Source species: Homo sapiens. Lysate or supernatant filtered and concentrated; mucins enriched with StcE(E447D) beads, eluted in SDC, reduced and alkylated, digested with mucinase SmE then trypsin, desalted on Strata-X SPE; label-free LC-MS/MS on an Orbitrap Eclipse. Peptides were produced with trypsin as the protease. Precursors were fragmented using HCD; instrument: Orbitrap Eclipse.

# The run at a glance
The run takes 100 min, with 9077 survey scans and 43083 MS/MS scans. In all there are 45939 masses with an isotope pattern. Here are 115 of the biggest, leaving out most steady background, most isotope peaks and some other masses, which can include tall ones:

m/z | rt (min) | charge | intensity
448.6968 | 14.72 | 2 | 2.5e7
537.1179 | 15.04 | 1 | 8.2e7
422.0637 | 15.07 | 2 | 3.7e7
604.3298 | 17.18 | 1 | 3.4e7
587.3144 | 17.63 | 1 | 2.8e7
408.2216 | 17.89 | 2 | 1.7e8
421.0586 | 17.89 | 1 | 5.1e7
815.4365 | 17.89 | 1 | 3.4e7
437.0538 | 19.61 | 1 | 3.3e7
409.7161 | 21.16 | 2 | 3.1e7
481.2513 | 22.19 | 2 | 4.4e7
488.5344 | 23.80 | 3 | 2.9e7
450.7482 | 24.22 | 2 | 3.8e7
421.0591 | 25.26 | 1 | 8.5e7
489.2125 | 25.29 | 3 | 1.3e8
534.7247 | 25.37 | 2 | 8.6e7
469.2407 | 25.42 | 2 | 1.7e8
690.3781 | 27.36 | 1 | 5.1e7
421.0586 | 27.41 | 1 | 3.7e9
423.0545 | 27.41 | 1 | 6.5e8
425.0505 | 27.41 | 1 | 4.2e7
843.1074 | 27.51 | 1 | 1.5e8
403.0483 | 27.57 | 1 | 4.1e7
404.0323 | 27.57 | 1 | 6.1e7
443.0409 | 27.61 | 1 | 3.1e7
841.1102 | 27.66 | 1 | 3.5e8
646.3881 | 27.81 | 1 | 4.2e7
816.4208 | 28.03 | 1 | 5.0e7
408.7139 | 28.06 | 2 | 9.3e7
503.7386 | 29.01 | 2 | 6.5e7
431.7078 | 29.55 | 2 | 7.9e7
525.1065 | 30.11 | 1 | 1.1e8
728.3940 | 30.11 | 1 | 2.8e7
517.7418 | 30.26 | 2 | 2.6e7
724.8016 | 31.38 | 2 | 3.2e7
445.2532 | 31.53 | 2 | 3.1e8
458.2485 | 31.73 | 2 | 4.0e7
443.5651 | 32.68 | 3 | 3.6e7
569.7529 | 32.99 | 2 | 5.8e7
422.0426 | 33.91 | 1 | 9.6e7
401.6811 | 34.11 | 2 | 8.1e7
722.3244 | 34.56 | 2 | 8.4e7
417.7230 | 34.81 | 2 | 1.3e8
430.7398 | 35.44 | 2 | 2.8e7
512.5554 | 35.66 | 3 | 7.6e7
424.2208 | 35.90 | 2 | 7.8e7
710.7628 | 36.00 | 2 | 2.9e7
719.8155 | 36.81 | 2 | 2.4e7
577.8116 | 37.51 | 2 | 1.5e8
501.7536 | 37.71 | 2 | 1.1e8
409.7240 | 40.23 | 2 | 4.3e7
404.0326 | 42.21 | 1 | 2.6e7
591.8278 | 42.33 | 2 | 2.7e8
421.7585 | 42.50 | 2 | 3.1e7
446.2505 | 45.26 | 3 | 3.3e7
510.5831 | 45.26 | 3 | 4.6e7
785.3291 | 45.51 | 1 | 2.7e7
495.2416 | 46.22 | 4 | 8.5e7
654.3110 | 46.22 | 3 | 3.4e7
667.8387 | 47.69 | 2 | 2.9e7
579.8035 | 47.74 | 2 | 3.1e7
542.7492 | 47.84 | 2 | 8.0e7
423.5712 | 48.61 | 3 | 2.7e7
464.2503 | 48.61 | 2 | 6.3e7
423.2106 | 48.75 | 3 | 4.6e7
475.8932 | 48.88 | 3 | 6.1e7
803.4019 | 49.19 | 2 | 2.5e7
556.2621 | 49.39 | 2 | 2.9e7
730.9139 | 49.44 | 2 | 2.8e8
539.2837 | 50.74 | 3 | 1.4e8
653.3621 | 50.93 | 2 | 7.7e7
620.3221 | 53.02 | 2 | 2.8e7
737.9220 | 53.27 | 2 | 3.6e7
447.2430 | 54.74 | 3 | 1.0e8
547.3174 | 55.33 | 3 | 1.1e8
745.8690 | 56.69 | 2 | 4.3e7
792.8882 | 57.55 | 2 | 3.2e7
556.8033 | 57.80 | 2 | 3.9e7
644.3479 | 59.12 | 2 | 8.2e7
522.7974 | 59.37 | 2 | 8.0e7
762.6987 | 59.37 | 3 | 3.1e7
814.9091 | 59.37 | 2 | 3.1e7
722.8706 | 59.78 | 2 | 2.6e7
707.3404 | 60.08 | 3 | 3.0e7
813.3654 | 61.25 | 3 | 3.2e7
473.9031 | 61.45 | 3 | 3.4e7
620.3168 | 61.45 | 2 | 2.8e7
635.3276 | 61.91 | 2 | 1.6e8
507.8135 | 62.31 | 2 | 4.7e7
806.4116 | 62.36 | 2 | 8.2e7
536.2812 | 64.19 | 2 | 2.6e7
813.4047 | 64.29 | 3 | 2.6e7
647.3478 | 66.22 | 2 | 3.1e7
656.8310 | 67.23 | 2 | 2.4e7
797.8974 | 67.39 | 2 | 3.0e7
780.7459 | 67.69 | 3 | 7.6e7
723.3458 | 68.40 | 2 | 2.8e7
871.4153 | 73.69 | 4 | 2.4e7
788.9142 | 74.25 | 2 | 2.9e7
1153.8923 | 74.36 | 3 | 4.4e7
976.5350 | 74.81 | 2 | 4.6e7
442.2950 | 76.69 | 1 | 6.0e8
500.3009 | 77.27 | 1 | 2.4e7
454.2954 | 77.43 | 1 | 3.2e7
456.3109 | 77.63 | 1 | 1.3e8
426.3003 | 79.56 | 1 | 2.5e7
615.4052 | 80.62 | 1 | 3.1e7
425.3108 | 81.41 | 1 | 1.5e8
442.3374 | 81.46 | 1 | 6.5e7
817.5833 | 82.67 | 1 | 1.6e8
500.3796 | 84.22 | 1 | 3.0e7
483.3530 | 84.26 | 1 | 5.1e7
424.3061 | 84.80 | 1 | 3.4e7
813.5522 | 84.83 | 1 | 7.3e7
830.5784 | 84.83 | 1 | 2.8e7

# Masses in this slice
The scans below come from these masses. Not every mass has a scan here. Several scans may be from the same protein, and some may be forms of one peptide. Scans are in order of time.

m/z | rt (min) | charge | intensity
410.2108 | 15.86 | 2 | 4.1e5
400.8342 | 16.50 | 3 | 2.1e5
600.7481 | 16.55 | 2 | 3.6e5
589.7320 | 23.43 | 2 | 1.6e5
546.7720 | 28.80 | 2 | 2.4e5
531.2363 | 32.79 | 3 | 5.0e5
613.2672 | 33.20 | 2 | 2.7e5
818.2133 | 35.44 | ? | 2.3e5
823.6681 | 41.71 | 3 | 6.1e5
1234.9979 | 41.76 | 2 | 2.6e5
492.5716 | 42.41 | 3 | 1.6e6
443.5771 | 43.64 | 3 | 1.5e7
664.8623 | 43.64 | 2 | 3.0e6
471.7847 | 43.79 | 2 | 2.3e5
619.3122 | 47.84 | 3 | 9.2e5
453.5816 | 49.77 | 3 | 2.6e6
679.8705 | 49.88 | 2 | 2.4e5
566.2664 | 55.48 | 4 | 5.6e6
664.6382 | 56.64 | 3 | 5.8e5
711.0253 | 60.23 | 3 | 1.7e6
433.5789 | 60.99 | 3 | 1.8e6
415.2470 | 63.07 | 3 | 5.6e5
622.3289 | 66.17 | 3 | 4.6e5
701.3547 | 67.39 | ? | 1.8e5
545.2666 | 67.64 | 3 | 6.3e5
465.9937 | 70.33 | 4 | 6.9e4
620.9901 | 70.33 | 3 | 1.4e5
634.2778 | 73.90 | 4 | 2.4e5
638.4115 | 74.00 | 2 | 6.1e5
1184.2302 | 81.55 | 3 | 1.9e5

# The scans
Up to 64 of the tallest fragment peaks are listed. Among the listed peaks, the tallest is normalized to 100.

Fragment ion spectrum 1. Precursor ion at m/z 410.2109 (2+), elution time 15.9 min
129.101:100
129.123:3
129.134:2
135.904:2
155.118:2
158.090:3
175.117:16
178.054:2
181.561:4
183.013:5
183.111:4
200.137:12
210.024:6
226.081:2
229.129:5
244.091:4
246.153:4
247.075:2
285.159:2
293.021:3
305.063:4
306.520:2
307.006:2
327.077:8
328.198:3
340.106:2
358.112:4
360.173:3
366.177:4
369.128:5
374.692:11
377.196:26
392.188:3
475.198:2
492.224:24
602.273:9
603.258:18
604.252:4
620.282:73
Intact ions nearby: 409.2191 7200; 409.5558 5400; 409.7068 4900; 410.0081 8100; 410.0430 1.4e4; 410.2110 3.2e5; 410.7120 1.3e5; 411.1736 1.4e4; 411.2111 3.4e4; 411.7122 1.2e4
Leading candidate: AKQDMAR (near certain, 99%)
Explained peaks: 158.090: y1-NH3, 175.117: y1, 183.111: b2-NH3, 200.137: b2, 229.129: y2-NH3, 244.091: int. QD, 246.153: y2, 247.075: int. DM, 328.198: b3, 360.173: y3-NH3, 366.177: y6-NH3^2+, 374.692: y6^2+, 377.196: y3, 475.198: y4-NH3, 492.224: y4, 602.273: y5-H2O, 603.258: y5-NH3, 620.282: y5

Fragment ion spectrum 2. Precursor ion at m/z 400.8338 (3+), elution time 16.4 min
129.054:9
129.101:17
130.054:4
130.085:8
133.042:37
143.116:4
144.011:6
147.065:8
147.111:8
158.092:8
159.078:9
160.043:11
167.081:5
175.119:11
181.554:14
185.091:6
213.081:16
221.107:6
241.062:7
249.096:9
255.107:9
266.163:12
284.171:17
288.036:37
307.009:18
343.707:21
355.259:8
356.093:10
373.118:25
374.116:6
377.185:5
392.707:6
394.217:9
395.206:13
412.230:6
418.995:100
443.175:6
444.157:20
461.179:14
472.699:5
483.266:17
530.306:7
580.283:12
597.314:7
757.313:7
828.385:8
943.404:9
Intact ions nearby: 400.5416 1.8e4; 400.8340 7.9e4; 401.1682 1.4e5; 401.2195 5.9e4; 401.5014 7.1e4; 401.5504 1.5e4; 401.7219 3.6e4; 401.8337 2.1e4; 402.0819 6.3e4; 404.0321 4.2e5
Leading candidate: C(+57.02)PDAC(+57.02)NAQHK (near certain, 99%)
Explained peaks: 129.101: y1-H2O, 130.085: y1-NH3, 133.042: a1, 147.111: y1, 266.163: y2-H2O, 284.171: y2, 373.118: b3, 394.217: y3-H2O, 395.206: y3-NH3, 412.230: y3, 444.157: b4, 483.266: y4, 580.283: y5-NH3, 597.314: y5, 828.385: y7, 943.404: y8

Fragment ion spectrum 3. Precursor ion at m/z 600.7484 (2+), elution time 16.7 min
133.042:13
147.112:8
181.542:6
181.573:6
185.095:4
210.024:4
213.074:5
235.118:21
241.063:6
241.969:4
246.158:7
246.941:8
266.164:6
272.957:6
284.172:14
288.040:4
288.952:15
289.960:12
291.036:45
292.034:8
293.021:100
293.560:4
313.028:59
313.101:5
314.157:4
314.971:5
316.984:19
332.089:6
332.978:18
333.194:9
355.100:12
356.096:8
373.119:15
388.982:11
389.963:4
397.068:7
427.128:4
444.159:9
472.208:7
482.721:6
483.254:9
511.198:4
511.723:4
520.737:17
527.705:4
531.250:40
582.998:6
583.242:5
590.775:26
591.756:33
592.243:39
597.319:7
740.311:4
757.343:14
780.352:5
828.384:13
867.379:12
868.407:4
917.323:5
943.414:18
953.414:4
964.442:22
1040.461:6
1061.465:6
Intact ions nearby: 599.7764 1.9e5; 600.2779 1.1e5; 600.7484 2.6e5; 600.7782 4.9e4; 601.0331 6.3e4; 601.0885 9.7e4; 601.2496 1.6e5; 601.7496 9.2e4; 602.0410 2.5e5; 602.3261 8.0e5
Same neutral mass as scan 2, at another charge and at about the same time. The peaks in common include scan 2's b3, b4, y1, y2, y5, y7 and y8.
Leading candidate: C(+57.02)PDAC(+57.02)NAQHK (near certain, 99%)
Explained peaks: 133.042: a1, 147.112: y1, 266.164: y2-H2O, 284.172: y2, 355.100: b3-H2O, 373.119: b3, 444.159: b4, 472.208: y8^2+, 511.723: y9-H2O^2+, 520.737: y9^2+, 527.705: b9^2+, 592.243: precursor-NH3^2+, 597.319: y5, 740.311: y6-NH3, 757.343: y6, 828.384: y7, 917.323: b8, 943.414: y8, 1040.461: y9

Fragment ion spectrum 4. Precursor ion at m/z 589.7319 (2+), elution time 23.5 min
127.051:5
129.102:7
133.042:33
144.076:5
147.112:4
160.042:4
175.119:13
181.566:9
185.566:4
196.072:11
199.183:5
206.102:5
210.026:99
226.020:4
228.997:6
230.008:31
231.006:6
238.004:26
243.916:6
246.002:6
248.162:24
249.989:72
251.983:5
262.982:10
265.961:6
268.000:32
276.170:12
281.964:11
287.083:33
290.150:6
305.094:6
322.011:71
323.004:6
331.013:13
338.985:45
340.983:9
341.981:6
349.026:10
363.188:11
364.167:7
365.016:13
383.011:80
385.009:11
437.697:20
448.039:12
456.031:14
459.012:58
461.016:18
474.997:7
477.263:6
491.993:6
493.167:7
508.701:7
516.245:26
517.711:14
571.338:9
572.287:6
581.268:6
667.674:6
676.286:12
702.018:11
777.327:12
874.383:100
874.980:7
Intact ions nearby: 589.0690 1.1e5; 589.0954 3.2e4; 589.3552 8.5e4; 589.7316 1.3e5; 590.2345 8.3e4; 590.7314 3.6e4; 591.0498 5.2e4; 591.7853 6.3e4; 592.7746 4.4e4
Leading candidate: GSC(+57.02)PTC(+57.02)PEDR (near certain, 99%)
Explained peaks: 127.051: b2-H2O, 175.119: y1, 287.083: b3-H2O, 290.150: y2, 305.094: b3, 437.697: y7^2+, 508.701: y8-H2O^2+, 516.245: y4, 517.711: y8^2+, 676.286: y5, 777.327: y6, 874.383: y7

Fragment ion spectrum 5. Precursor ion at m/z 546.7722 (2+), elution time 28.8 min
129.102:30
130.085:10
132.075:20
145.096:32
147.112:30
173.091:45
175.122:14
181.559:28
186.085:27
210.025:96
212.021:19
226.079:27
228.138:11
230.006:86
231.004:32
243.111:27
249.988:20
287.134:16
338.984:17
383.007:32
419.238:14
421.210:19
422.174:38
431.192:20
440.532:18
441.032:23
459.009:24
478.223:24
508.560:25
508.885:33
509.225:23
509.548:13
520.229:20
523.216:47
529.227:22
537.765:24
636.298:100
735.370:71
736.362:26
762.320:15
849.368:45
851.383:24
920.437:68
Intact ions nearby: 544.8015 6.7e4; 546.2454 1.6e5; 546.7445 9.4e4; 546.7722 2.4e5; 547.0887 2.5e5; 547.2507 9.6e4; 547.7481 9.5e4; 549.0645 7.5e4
Leading candidate: ATGQVLTC(+57.02)DK (near certain, 99%)
Explained peaks: 129.102: y1-H2O, 130.085: y1-NH3, 145.096: a2, 147.112: y1, 173.091: b2, 287.134: int. TGQ, 422.174: y3, 523.216: y4, 537.765: precursor-H2O^2+, 636.298: y5, 735.370: y6, 920.437: y8

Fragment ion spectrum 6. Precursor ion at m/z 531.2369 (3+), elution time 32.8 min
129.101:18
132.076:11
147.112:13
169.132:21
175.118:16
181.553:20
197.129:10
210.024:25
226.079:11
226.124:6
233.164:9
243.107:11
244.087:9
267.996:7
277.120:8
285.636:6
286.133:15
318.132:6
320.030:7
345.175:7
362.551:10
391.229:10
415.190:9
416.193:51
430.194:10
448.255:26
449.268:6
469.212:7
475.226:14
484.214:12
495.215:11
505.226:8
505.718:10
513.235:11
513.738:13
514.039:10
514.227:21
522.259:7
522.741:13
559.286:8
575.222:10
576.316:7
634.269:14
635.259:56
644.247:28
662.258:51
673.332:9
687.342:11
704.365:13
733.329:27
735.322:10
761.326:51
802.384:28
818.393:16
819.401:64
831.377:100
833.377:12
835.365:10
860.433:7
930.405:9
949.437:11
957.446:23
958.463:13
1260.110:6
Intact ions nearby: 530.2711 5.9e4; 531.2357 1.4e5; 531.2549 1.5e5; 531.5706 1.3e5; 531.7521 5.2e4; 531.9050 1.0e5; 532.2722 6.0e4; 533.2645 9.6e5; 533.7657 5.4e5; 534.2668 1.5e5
Leading candidate: REEC(+57.02)SVPVC(+57.02)GQDR (near certain, 99%)
Explained peaks: 175.118: y1, 318.132: y5^2+, 415.190: b3, 416.193: y7^2+, 475.226: y4, 575.222: b4, 635.259: y5, 644.247: b5-H2O, 662.258: b5, 733.329: a6, 761.326: b6, 831.377: y7, 957.446: b8

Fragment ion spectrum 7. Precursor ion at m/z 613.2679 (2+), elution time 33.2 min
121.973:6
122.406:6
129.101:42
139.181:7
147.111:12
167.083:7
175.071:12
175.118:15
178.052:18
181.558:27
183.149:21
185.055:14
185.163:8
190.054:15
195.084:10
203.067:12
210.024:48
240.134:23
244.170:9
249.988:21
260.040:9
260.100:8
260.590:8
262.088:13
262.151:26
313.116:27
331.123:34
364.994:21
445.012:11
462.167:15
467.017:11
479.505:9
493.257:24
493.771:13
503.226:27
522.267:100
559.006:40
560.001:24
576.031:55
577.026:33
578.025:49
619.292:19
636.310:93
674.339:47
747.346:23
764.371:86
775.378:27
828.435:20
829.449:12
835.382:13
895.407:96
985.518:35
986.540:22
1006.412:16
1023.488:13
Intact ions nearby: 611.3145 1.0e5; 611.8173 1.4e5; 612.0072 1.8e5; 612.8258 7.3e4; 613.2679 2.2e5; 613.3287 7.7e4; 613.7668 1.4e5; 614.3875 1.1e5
Leading candidate: DSQMQNPYSR (near certain, 99%)
Explained peaks: 175.071: a2, 175.118: y1, 185.055: b2-H2O, 203.067: b2, 262.151: y2, 313.116: b3-H2O, 331.123: b3, 462.167: b4, 503.226: y8-H2O^2+, 522.267: y4, 619.292: y5-NH3, 636.310: y5, 747.346: y6-NH3, 764.371: y6, 895.407: y7

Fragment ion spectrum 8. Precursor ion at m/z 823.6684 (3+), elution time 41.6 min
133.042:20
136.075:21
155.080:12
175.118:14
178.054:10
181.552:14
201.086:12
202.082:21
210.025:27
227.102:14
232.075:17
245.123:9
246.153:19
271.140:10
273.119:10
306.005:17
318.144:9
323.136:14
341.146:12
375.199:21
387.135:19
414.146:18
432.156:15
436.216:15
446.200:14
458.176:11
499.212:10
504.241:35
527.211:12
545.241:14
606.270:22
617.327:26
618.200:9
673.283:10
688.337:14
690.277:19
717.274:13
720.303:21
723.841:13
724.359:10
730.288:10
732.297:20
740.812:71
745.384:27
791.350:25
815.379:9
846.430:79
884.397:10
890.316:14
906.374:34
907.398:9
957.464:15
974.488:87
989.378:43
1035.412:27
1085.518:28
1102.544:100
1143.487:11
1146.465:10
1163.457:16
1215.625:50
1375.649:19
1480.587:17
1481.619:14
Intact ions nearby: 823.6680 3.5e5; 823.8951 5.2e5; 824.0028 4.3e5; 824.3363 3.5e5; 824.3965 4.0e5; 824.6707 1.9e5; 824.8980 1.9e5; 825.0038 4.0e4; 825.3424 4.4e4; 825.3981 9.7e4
Leading candidate: SGGAPEC(+57.02)AC(+57.02)VPGYQEDANGNC(+57.02)QK (near certain, 99%)
Explained peaks: 133.042: imm(C(cam)), 136.075: imm(Y), 202.082: b3, 245.123: a4, 273.119: b4, 318.144: int. PGY, 387.135: int. PEC(+57.02), 446.200: int. PGYQ, 499.212: b6, 606.270: y5, 618.200: int. PEC(+57.02)AC(+57.02), 717.274: int. PEC(+57.02)AC(+57.02)V, 720.303: y6, 730.288: b8, 732.297: y13-NH3^2+, 740.812: y13^2+, 791.350: y7, 890.316: b9, 906.374: y8, 989.378: b10, 1035.412: y9, 1146.465: y10-NH3, 1163.457: y10, 1480.587: y13
Apparently also in the isolation window: EAAC(+57.02)LQQTQIEEAR (2+), giving 175.118: y1, 201.086: b2, 375.199: y3, 432.156: b4, 504.241: y4, 545.241: b5, 617.327: y5, 745.384: y6, 846.430: y7, 974.488: y8, 1102.544: y9, 1215.625: y10

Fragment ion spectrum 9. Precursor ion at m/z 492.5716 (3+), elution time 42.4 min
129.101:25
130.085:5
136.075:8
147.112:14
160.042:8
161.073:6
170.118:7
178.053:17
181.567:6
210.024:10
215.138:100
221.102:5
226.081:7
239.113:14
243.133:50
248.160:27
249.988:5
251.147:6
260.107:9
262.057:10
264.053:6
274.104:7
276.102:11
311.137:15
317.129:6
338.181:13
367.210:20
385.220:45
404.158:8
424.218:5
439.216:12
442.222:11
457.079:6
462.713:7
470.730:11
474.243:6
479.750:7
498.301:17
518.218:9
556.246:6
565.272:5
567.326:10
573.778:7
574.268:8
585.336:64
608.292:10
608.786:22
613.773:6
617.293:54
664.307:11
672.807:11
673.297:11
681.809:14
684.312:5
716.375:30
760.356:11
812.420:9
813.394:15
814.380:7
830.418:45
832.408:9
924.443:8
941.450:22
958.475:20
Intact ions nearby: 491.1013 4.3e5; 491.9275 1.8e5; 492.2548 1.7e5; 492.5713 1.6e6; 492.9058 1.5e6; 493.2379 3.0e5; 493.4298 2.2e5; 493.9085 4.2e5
Leading candidate: LESGMQNMSIHTK (near certain, 99%)
Explained peaks: 129.101: y1-H2O, 130.085: y1-NH3, 147.112: y1, 215.138: a2, 221.102: int. HT-H2O, 239.113: int. HT, 243.133: b2, 248.160: y2, 251.147: int. IH, 260.107: int. MQ, 274.104: int. ESG, 276.102: int. SGM, 317.129: int. GMQ, 338.181: int. SIH, 367.210: y3-H2O, 385.220: y3, 404.158: int. SGMQ, 470.730: y8-H2O^2+, 479.750: y8^2+, 498.301: y4, 518.218: b5, 567.326: y5-H2O, 573.778: y10^2+, 585.336: y5, 608.292: y11-H2O^2+, 608.786: y11-NH3^2+, 617.293: y11^2+, 672.807: y12-H2O^2+, 673.297: y12-NH3^2+, 681.809: y12^2+, 716.375: y6, 812.420: y7-H2O, 813.394: y7-NH3, 830.418: y7, 941.450: y8-NH3, 958.475: y8

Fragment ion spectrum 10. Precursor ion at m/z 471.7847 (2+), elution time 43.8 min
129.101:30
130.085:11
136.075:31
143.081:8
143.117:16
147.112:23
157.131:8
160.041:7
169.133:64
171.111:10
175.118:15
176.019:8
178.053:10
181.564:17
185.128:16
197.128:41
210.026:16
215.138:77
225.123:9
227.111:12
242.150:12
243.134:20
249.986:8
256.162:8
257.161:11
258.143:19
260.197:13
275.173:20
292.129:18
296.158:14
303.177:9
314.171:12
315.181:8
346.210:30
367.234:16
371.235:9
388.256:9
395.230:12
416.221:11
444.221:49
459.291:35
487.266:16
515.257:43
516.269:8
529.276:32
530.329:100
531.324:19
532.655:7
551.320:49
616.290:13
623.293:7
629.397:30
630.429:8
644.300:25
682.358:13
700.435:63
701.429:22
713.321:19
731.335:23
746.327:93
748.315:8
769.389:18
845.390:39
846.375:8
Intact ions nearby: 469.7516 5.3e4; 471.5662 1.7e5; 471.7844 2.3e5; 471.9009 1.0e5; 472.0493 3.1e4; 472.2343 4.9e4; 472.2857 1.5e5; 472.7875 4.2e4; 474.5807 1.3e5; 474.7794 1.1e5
Leading candidate: ELAVALAQK (near certain, 99%)
Explained peaks: 129.101: y1-H2O, 130.085: y1-NH3, 147.112: y1, 215.138: a2, 225.123: b2-H2O, 242.150: int. AVA, 243.134: b2, 257.161: y2-H2O, 258.143: y2-NH3, 275.173: y2, 296.158: b3-H2O, 314.171: b3, 346.210: y3, 395.230: b4-H2O, 459.291: y4, 530.329: y5, 629.397: y6, 700.435: y7
Apparently also in the isolation window: SRAEAESMYQIK (3+), giving 260.197: y2, 388.256: y3, 444.221: b4, 515.257: b5, 551.320: y4, 644.300: b6, 682.358: y5, 731.335: b7, 769.389: y6

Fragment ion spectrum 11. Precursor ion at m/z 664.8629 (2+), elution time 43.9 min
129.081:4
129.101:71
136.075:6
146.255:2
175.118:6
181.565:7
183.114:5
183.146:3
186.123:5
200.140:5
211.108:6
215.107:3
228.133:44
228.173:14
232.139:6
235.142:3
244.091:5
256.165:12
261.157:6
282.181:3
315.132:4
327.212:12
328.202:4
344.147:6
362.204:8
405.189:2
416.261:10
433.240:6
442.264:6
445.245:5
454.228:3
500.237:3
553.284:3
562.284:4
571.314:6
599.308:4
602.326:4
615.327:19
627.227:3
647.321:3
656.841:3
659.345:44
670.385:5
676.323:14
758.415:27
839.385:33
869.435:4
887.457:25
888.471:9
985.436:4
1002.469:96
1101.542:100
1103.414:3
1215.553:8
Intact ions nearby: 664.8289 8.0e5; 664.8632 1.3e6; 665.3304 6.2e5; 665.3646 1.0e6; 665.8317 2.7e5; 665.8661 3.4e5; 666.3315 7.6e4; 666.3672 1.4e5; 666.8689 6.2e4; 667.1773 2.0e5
Leading candidate: VKVDEVGGEALGR (near certain, 99%)
Explained peaks: 175.118: y1, 228.173: b2, 232.139: y2, 244.091: int. GGE, 327.212: y3-H2O, 328.202: y3-NH3, 344.147: int. VDE, 416.261: y4, 442.264: b4, 571.314: b5, 602.326: y6, 615.327: y12^2+, 659.345: y7, 670.385: b6, 758.415: y8, 869.435: y9-H2O, 887.457: y9, 1002.469: y10, 1101.542: y11
Apparently also in the isolation window: INVYYNEATGGK (2+), giving 228.133: b2, 261.157: y3, 362.204: y4, 433.240: y5, 562.284: y6, 676.323: y7, 839.385: y8

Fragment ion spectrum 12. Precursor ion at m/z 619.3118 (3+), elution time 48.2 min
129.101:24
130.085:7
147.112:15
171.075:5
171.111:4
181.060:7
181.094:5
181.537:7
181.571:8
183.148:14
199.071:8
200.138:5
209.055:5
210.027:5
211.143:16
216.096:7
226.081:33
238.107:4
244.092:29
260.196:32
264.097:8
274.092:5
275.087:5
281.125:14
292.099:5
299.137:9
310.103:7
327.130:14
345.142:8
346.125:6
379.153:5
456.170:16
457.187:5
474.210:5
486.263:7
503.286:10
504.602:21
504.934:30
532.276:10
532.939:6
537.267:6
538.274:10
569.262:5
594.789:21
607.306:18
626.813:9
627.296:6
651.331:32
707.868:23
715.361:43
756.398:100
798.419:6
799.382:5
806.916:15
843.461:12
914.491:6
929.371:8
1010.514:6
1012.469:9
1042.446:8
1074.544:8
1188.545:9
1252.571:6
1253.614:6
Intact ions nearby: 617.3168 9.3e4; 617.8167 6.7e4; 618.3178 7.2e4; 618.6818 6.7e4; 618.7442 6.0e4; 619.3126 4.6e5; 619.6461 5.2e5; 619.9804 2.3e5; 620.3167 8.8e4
Leading candidate: ENTPLLNC(+57.02)AKPDQDIK (near certain, 99%)
Explained peaks: 129.101: y1-H2O, 130.085: y1-NH3, 147.112: y1, 183.148: int. PL-CO, 200.138: int. AK, 211.143: int. PL, 216.096: a2, 226.081: b2-H2O, 244.092: b2, 260.196: y2, 327.130: b3-H2O, 345.142: b3, 456.170: int. PDQD, 474.210: int. NC(+57.02)AK, 486.263: y4-NH3, 503.286: y4, 504.602: y13^3+, 504.934: y13^3+ 13C, 537.267: b5-H2O, 594.789: y10^2+, 651.331: y11^2+, 707.868: y12^2+, 715.361: y6, 756.398: y13^2+, 798.419: y14-NH3^2+, 806.916: y14^2+, 843.461: y7, 914.491: y8, 1074.544: y9, 1188.545: y10

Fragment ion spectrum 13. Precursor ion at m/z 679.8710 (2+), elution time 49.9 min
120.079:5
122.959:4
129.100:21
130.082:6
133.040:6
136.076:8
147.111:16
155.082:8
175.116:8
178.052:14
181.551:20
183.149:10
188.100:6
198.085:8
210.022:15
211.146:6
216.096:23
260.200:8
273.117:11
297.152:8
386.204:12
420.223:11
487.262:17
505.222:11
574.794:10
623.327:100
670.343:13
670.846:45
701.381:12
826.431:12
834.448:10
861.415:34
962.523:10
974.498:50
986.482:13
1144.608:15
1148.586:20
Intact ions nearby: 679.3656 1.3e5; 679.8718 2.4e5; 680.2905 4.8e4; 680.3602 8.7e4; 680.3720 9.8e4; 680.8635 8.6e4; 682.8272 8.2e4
Leading candidate: IPGEKDSVIC(+57.02)LK (near certain, 99%)
Explained peaks: 129.100: y1-H2O, 147.111: y1, 183.149: a2, 211.146: b2, 260.200: y2, 420.223: y3, 574.794: y10^2+, 623.327: y11^2+, 826.431: b8, 834.448: y7, 962.523: y8, 1148.586: y10
Apparently also in the isolation window: NTGIIC(+57.02)TIGPASR (2+), giving 175.116: y1, 216.096: b2, 273.117: b3, 386.204: b4, 487.262: y5, 861.415: y8, 974.498: y9, 1144.608: y11

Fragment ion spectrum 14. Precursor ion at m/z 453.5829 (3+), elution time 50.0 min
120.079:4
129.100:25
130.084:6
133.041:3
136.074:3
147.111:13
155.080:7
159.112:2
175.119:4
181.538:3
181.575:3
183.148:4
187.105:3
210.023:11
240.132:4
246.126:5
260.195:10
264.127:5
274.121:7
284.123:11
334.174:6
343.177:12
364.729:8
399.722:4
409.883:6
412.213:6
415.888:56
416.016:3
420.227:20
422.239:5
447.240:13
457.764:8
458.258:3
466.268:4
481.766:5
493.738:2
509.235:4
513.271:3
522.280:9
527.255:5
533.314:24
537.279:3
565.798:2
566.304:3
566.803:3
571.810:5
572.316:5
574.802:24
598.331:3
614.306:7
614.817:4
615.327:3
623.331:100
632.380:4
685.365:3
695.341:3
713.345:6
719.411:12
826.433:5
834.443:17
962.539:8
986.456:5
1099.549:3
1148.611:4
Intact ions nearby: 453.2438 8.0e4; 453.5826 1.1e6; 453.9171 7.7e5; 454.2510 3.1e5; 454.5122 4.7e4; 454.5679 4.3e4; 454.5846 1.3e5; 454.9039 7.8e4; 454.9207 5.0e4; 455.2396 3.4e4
Same neutral mass as scan 13, in a different charge state and at about the same time. The peaks in common include that scan's y1, y2, y3, y7, y8, y10, y10^2+ and y11^2+.
Leading candidate: IPGEKDSVIC(+57.02)LK (near certain, 99%)
Explained peaks: 130.084: y1-NH3, 147.111: y1, 155.080: int. PG, 183.148: a2, 246.126: int. IC(+57.02)-CO, 260.195: y2, 274.121: int. IC(+57.02), 284.123: int. PGE, 415.888: y11^3+, 420.227: y3, 481.766: y8^2+, 533.314: y4, 537.279: y9-H2O^2+, 565.798: y10-H2O^2+, 566.304: y10-H2O^2+ 13C, 566.803: y10-H2O^2+ 13C2, 574.802: y10^2+, 614.817: y11-NH3^2+, 623.331: y11^2+, 632.380: y5, 719.411: y6, 826.433: b8, 834.443: y7, 962.539: y8, 1099.549: b10, 1148.611: y10

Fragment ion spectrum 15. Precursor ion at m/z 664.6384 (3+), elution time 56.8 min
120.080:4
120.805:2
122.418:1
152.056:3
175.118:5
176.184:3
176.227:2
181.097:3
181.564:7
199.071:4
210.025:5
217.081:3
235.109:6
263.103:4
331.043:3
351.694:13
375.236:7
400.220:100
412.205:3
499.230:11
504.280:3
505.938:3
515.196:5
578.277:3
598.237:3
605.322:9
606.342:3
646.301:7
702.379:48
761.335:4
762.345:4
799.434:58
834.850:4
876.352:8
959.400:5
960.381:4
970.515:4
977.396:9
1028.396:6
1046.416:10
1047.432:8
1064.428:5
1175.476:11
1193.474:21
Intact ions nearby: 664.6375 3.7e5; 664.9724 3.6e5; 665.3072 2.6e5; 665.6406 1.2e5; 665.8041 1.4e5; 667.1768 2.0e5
Leading candidate: DFVHFDDTSEPPTETVR (near certain, 99%)
Explained peaks: 120.080: imm(F), 175.118: y1, 199.071: int. DT-H2O, 217.081: int. DT, 235.109: a2, 263.103: b2, 351.694: y6^2+, 375.236: y3, 400.220: y7^2+, 499.230: b4, 504.280: y4, 605.322: y5, 646.301: b5, 702.379: y6, 761.335: b6, 799.434: y7, 876.352: b7, 959.400: b8-H2O, 977.396: b8, 1046.416: b9-H2O, 1064.428: b9, 1175.476: b10-H2O, 1193.474: b10

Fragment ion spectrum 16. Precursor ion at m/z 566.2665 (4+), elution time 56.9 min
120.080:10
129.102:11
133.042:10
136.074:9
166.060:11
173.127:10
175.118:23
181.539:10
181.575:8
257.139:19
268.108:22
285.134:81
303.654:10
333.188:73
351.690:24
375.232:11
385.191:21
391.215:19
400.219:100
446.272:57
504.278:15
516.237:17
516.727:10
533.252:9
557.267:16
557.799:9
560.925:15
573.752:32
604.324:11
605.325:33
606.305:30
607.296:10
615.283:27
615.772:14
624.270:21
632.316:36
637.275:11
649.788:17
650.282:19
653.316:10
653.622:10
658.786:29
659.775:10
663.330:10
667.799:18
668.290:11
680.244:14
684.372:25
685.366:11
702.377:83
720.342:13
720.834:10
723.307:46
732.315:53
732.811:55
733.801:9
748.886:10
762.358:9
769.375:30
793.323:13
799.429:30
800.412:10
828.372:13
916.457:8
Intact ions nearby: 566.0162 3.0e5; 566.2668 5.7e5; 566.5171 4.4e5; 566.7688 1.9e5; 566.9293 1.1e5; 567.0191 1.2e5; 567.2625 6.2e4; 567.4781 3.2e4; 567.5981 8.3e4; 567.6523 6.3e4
Against scan 15, the neutral mass is about 270.14 Da heavier. Shared peaks include that scan's y1, y3, y4, y5, y6, y6^2+, y7 and y7^2+. Moved by the same mass: that scan's b2 to 533.252 (b4 here), b4 to 769.375 (b6 here).
Leading candidate: NRDFVHFDDTSEPPTETVR (near certain, 99%)
Explained peaks: 120.080: imm(F), 175.118: y1, 351.690: y6^2+, 375.232: y3, 385.191: b6^2+, 391.215: y7-H2O^2+, 400.219: y7^2+, 504.278: y4, 516.237: b8^2+, 533.252: b4, 573.752: b9^2+, 604.324: a5, 605.325: y5, 607.296: y11-H2O^2+, 615.283: b5-NH3, 615.772: b10-NH3^2+, 624.270: b10^2+, 632.316: b5, 658.786: b11-H2O^2+, 667.799: b11^2+, 684.372: y6-H2O, 702.377: y6, 723.307: b12-H2O^2+, 732.315: b12^2+, 732.811: b12^2+ 13C, 769.375: b6, 799.429: y7
Apparently also in the isolation window: FHPGDVIYHTTDGTGGC(+57.02)ISAR (4+), giving 285.134: b2, 333.188: y3, 446.272: y4, 606.305: y5, 720.342: y7

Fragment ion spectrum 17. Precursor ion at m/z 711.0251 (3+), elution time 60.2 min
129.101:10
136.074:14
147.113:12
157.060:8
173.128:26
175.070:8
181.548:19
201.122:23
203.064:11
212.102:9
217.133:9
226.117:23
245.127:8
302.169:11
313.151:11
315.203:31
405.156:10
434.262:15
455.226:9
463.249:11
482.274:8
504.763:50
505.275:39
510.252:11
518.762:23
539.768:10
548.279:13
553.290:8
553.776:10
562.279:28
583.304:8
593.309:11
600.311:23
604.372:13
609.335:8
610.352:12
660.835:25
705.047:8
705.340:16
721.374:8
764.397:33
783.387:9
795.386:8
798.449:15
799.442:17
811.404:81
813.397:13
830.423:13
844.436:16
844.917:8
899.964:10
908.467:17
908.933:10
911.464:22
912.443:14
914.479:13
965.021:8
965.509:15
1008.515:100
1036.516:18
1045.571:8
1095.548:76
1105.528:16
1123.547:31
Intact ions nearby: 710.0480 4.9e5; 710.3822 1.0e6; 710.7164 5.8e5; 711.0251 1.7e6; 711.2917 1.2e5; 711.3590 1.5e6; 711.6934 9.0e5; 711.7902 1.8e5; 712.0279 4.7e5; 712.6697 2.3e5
Leading candidate: SDLQRPNPQSPFC(+57.02)VASSLK (near certain, 99%)
Explained peaks: 129.101: y1-H2O, 147.113: y1, 173.128: int. SL-CO, 175.070: a2, 201.122: int. SL, 203.064: b2, 212.102: int. PN, 217.133: int. PF-CO, 226.117: int. PQ, 245.127: int. PF, 313.151: int. PQS, 405.156: int. PFC(+57.02), 434.262: y4, 504.763: y9^2+, 510.252: b9-NH3^2+, 518.762: b9^2+, 539.768: y10-NH3^2+, 548.279: y10^2+, 562.279: b10^2+, 600.311: b5, 604.372: y6, 660.835: y12^2+, 764.397: y7, 811.404: b7, 844.436: y15^2+, 908.467: b8, 911.464: y8, 1008.515: y9, 1036.516: b9, 1095.548: y10, 1105.528: b10-H2O, 1123.547: b10

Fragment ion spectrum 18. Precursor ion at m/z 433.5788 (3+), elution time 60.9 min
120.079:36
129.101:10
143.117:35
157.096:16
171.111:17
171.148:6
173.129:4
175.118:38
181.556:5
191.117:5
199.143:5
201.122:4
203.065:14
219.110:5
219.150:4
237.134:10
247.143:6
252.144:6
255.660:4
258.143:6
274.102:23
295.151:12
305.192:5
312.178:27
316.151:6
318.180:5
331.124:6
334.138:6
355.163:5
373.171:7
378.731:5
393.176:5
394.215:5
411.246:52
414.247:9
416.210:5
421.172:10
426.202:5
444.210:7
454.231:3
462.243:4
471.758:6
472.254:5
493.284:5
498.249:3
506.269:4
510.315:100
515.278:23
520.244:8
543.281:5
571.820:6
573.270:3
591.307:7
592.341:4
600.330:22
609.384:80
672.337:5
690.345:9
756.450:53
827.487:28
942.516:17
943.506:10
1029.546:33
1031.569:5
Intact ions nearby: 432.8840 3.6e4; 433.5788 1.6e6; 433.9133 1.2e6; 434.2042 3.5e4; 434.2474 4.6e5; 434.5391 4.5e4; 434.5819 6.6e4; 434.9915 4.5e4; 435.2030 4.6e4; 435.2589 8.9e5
Leading candidate: VGLSDAFVVVHR (near certain, 99%)
Explained peaks: 120.079: imm(F), 129.101: a2, 143.117: int. GL-CO, 157.096: b2, 171.111: int. GL, 171.148: int. VV-CO, 173.129: int. LS-CO, 175.118: y1, 191.117: int. AF-CO, 199.143: int. VV, 201.122: int. LS, 203.065: int. SD, 219.110: int. AF, 219.150: int. FV-CO, 237.134: int. VH, 247.143: int. FV, 255.660: y4^2+, 258.143: int. GLS, 274.102: int. SDA, 295.151: y2-NH3, 305.192: y5^2+, 312.178: y2, 316.151: int. LSD, 318.180: int. AFV, 334.138: int. DAF, 373.171: int. GLSD, 378.731: y6^2+, 394.215: y3-NH3, 411.246: y3, 414.247: y7^2+, 421.172: int. SDAF, 454.231: b5-H2O, 471.758: y8^2+, 493.284: y4-NH3, 506.269: y9-H2O^2+, 510.315: y4, 515.278: y9^2+, 543.281: b6, 571.820: y10^2+, 600.330: y11^2+, 609.384: y5, 672.337: b7-H2O, 690.345: b7, 756.450: y6, 827.487: y7, 942.516: y8, 1029.546: y9

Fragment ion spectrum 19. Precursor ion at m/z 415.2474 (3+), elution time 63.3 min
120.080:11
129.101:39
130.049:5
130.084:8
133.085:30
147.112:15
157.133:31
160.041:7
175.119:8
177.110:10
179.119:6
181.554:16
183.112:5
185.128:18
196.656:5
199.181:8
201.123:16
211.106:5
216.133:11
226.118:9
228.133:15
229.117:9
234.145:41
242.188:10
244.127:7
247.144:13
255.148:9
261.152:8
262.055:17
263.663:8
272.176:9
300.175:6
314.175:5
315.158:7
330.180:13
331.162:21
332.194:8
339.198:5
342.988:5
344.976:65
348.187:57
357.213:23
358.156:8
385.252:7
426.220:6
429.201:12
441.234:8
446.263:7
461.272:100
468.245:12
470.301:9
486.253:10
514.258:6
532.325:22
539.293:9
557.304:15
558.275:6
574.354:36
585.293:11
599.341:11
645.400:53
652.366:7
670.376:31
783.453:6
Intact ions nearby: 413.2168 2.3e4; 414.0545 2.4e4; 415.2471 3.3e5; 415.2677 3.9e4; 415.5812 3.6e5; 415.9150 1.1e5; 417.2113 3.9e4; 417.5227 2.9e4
Leading candidate: LKDLEALLNSK (near certain, 99%)
Explained peaks: 129.101: y1-H2O, 130.084: y1-NH3, 147.112: y1, 157.133: int. AL-CO, 185.128: int. AL, 201.123: int. DL-CO, 216.133: y2-H2O, 228.133: int. LN, 229.117: int. DL, 234.145: y2, 242.188: b2, 244.127: int. KD, 300.175: b5^2+, 330.180: y3-H2O, 331.162: y3-NH3, 339.198: b3-H2O, 348.187: y3, 357.213: b3, 429.201: int. DLEA, 461.272: y4, 470.301: b4, 486.253: int. KDLE, 557.304: y10-NH3^2+, 574.354: y5, 599.341: b5, 645.400: y6, 652.366: b6-H2O, 670.376: b6, 783.453: b7

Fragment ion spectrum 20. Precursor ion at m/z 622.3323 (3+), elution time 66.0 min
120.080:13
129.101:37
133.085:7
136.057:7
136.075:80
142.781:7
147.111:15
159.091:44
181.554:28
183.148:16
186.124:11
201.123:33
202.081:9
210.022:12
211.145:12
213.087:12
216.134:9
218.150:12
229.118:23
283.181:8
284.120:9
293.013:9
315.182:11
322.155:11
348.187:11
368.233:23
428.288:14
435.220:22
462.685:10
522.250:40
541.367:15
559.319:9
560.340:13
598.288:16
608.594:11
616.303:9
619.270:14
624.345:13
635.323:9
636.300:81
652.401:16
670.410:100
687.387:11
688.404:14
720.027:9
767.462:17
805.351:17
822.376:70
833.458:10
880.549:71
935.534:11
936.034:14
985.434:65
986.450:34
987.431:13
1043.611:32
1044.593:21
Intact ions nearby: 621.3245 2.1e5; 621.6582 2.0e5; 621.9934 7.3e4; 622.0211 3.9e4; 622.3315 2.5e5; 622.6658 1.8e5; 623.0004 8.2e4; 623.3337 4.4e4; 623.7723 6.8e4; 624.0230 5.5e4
Leading candidate: KSIVLEPIYWNSSNSK (near certain, 99%)
Explained peaks: 129.101: y1-H2O, 136.075: imm(Y), 147.111: y1, 159.091: imm(W), 183.148: int. PI-CO, 201.123: int. SI, 202.081: int. NS, 211.145: int. PI, 216.134: b2, 348.187: y3, 428.288: b4, 435.220: y4, 522.250: y5, 541.367: b5, 598.288: y10^2+, 619.270: y6-NH3, 636.300: y6, 652.401: b6-H2O, 670.410: b6, 767.462: b7, 805.351: y7-NH3, 822.376: y7, 880.549: b8, 985.434: y8, 1043.611: b9

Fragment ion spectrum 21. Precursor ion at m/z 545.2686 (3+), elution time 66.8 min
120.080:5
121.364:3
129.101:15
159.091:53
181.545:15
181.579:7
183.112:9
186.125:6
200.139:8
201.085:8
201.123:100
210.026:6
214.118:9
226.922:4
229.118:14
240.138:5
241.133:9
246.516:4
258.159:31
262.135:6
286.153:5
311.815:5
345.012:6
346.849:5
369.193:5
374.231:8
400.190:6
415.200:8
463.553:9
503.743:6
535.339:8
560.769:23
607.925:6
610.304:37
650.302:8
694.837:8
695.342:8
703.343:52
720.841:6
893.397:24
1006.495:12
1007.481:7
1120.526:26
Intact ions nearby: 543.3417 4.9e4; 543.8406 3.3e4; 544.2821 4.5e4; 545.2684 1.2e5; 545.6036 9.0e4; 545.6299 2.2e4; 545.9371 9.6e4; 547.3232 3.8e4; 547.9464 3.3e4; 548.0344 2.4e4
Leading candidate: DLWVNIDQMEKDK (near certain, 99%)
Explained peaks: 129.101: y1-H2O, 159.091: imm(W), 186.125: int. VN-CO, 201.123: a2, 214.118: int. VN, 229.118: b2, 258.159: int. WV-CO, 262.135: y2, 286.153: int. WV, 415.200: b3, 503.743: y8^2+, 560.769: y9^2+, 610.304: y10^2+, 694.837: y11-NH3^2+, 695.342: y11-NH3^2+ 13C, 703.343: y11^2+, 893.397: y7, 1006.495: y8, 1120.526: y9

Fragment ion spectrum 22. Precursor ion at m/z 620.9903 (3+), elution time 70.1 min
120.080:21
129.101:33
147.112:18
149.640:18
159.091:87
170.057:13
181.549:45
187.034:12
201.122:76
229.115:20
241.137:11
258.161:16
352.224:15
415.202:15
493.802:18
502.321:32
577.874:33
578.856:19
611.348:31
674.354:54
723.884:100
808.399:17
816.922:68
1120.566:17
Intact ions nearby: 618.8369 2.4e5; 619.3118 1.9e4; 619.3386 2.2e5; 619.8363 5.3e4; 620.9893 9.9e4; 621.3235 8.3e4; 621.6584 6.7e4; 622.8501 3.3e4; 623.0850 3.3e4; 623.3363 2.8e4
Relative to scan 21, the neutral mass is about 227.17 Da heavier. The peaks in common include scan 21's b2 and b3. Moved by the same mass, divided by the ion's charge: scan 21's y7 to 1120.566 (y9 here), y9^2+ to 674.354 (y11^2+ here), y10^2+ to 723.884 (y12^2+ here), y11^2+ to 816.922 (y13^2+ here).
Leading candidate: DLWVNIDQMEKDKVK (very likely, 90%)
Explained peaks: 129.101: y1-H2O, 147.112: y1, 159.091: imm(W), 201.122: a2, 229.115: b2, 415.202: b3, 674.354: y11^2+, 723.884: y12^2+, 808.399: b13^2+, 816.922: y13^2+, 1120.566: y9

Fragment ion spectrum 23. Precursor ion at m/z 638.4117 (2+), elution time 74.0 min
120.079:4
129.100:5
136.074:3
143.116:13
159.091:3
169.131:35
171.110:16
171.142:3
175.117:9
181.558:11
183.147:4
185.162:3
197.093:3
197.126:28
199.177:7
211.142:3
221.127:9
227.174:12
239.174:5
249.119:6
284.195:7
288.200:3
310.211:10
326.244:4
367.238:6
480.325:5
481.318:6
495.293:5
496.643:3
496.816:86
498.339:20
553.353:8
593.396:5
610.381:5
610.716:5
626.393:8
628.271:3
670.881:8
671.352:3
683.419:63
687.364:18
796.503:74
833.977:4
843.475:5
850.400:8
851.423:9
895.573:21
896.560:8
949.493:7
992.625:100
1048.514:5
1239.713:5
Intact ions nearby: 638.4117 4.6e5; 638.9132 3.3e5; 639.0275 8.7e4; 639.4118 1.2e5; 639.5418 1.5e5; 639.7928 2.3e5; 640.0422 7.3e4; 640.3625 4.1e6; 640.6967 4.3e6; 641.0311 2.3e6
Leading candidate: GLLPVLGQPIIR (near certain, 99%)
Explained peaks: 143.116: a2, 169.131: int. PV-CO, 171.110: b2, 175.117: y1, 183.147: int. LP-CO, 197.126: int. PV, 211.142: int. LP, 227.174: int. LL, 284.195: b3, 288.200: y2, 310.211: int. LPV, 480.325: b5, 481.318: y4-NH3, 495.293: int. PVLGQ, 496.816: y9^2+, 498.339: y4, 553.353: y10^2+, 593.396: b6, 626.393: y5, 683.419: y6, 796.503: y7, 895.573: y8, 992.625: y9

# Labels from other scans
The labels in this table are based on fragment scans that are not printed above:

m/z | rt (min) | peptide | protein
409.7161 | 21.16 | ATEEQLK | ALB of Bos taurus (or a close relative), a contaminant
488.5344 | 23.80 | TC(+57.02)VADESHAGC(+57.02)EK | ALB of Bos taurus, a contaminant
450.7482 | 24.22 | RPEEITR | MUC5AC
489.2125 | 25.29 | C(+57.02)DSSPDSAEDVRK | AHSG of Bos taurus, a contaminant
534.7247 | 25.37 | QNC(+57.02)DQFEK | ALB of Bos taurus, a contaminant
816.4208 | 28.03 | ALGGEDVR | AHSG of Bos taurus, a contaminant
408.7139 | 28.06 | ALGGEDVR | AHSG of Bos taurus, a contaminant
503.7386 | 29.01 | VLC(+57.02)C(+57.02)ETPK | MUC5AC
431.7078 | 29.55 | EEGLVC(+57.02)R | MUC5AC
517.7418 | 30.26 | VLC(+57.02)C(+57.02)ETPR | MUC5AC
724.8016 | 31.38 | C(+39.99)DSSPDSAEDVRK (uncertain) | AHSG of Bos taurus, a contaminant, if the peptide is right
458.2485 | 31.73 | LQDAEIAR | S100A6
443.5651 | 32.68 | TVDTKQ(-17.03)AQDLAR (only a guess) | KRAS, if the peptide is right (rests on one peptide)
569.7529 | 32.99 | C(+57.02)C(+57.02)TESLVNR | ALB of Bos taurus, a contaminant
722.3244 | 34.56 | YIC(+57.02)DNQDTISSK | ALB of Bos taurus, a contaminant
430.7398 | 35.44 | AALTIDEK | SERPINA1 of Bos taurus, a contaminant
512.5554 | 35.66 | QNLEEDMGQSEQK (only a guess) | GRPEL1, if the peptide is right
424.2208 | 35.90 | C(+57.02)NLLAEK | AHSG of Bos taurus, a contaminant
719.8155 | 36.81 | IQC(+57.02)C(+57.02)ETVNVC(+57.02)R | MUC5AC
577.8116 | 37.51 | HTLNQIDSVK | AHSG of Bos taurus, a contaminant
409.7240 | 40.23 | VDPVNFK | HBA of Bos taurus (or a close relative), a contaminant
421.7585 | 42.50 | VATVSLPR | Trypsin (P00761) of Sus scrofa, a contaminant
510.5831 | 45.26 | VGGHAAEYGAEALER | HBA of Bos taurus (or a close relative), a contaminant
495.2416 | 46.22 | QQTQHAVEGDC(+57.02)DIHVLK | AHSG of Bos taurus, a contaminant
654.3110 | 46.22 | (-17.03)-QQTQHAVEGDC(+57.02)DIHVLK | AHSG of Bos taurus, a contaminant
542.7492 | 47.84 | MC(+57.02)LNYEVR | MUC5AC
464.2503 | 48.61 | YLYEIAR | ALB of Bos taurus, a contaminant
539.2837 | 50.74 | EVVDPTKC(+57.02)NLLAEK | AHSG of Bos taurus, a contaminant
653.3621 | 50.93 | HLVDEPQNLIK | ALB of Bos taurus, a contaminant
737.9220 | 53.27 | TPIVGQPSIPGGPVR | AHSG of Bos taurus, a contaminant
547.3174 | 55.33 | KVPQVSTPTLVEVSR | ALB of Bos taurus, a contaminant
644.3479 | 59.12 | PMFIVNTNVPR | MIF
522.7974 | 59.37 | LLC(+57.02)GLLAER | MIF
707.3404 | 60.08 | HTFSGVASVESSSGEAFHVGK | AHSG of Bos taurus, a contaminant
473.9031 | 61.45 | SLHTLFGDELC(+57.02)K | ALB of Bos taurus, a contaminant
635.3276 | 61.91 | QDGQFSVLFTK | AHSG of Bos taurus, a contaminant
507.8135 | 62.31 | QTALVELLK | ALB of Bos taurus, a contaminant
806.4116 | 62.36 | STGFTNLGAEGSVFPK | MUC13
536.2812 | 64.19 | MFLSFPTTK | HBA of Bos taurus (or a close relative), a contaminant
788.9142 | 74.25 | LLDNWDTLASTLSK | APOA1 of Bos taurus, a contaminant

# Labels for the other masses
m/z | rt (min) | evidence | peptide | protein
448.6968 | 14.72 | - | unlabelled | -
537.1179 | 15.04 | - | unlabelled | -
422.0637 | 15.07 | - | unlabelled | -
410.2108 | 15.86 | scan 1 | AKQDMAR | KRT8 (or a close relative)
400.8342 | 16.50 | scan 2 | C(+57.02)PDAC(+57.02)NAQHK | MUC13
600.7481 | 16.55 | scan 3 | C(+57.02)PDAC(+57.02)NAQHK | MUC13
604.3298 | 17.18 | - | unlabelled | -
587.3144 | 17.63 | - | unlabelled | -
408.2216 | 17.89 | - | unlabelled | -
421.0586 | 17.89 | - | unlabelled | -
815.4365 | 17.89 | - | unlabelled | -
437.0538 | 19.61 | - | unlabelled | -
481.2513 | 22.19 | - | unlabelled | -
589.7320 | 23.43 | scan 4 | GSC(+57.02)PTC(+57.02)PEDR | FCGBP
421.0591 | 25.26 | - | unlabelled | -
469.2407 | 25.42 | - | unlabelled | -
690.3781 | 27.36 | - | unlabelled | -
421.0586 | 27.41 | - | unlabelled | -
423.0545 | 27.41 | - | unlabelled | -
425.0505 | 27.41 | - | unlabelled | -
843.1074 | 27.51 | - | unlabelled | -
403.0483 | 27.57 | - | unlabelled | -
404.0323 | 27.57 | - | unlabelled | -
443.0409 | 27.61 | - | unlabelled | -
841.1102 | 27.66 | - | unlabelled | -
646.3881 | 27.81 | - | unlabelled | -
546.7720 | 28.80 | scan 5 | ATGQVLTC(+57.02)DK | TNFRSF21
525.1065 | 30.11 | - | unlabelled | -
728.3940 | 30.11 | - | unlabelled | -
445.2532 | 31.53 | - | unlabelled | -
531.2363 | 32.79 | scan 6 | REEC(+57.02)SVPVC(+57.02)GQDR | F2 of Bos taurus, a contaminant
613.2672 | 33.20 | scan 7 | DSQMQNPYSR | MUC13
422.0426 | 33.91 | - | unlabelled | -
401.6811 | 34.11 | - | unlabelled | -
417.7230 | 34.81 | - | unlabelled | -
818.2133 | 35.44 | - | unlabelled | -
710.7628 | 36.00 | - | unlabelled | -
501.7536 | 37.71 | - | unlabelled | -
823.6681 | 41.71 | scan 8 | SGGAPEC(+57.02)AC(+57.02)VPGYQEDANGNC(+57.02)QK | MUC13
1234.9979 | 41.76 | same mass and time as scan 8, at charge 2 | SGGAPEC(+57.02)AC(+57.02)VPGYQEDANGNC(+57.02)QK | MUC13
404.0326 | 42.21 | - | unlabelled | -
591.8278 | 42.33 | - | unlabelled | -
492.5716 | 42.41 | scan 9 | LESGMQNMSIHTK | KRT8 (or a close relative)
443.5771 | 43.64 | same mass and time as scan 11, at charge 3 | VKVDEVGGEALGR | Hemoglobin fetal subunit beta (P02081) of Bos taurus (or a close relative), a contaminant
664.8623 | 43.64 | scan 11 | VKVDEVGGEALGR | Hemoglobin fetal subunit beta (P02081) of Bos taurus (or a close relative), a contaminant
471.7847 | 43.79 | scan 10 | ELAVALAQK | MSLN
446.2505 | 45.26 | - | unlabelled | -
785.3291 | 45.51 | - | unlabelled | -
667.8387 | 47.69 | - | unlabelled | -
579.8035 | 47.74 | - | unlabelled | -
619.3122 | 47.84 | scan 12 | ENTPLLNC(+57.02)AKPDQDIK | EFNB2
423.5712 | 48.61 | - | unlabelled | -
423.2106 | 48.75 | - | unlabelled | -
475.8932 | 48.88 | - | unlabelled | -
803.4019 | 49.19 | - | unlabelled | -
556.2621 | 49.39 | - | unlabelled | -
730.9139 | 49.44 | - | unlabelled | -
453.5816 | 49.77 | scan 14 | IPGEKDSVIC(+57.02)LK | CD55
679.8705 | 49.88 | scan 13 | IPGEKDSVIC(+57.02)LK | CD55
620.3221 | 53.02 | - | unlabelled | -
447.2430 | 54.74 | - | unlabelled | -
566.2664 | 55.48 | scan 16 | NRDFVHFDDTSEPPTETVR | A2M of Bos taurus, a contaminant
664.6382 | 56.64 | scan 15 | DFVHFDDTSEPPTETVR | A2M of Bos taurus, a contaminant
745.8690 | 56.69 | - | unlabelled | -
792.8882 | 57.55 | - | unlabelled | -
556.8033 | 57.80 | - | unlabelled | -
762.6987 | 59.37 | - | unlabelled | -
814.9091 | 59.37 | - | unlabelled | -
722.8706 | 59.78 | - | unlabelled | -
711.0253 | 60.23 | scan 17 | SDLQRPNPQSPFC(+57.02)VASSLK | MUC13
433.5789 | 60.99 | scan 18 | VGLSDAFVVVHR | PLXDC2
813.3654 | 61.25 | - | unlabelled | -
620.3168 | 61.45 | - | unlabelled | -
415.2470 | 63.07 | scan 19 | LKDLEALLNSK | LMNA
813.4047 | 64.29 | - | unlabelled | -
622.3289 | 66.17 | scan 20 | KSIVLEPIYWNSSNSK | EFNB2
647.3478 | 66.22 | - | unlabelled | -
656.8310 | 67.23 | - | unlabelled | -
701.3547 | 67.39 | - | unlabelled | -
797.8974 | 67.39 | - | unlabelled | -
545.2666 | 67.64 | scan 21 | DLWVNIDQMEKDK | PLXDC2
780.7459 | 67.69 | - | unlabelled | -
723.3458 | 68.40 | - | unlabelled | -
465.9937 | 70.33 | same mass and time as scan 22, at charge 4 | DLWVNIDQMEKDKVK | PLXDC2
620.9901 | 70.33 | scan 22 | DLWVNIDQMEKDKVK | PLXDC2
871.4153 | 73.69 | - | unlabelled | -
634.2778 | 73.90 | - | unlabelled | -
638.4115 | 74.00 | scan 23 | GLLPVLGQPIIR | MSLN
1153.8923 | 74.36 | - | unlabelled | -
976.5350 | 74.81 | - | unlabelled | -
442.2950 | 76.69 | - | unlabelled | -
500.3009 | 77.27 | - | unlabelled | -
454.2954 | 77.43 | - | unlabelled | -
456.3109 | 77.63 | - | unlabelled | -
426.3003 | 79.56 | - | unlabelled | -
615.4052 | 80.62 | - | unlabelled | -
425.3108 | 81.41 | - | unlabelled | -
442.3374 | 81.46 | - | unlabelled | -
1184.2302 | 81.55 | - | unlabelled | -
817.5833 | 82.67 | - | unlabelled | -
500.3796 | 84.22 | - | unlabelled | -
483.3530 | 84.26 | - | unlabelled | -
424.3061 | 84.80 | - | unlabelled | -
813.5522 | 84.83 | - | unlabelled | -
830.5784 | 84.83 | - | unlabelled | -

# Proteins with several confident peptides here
- Scans 1 and 9: 2 peptides of Keratin, type II cytoskeletal 8 (KRT8, P05787). These scans cover residues 363-369 and 402-414 of its 483 residues. 1 of the peptides could also come from a close relative.
- Scans 2, 3, 7, 8 and 17: 4 peptides of Mucin-13 (MUC13, Q9H3R2). These scans cover residues 348-376, 383-405 and 494-503 of its 512 residues.
- Scans 10 and 23: 2 peptides of Mesothelin (MSLN, Q13421). These scans cover residues 84-92 and 250-261 of its 630 residues.
- Scans 12 and 20: 2 peptides of Ephrin-B2 (EFNB2, P52799). These scans cover residues 26-41 and 94-109 of its 333 residues.
- Scans 15 and 16: 2 peptides of Alpha-2-macroglobulin (A2M, Q7SIH1, Bos taurus), a common contaminant. These scans cover residues 716-734 of its 1510 residues.
- Scans 18, 21 and 22: 3 peptides of Plexin domain-containing protein 2 (PLXDC2, Q6UX71). These scans cover residues 130-144 and 278-289 of its 529 residues.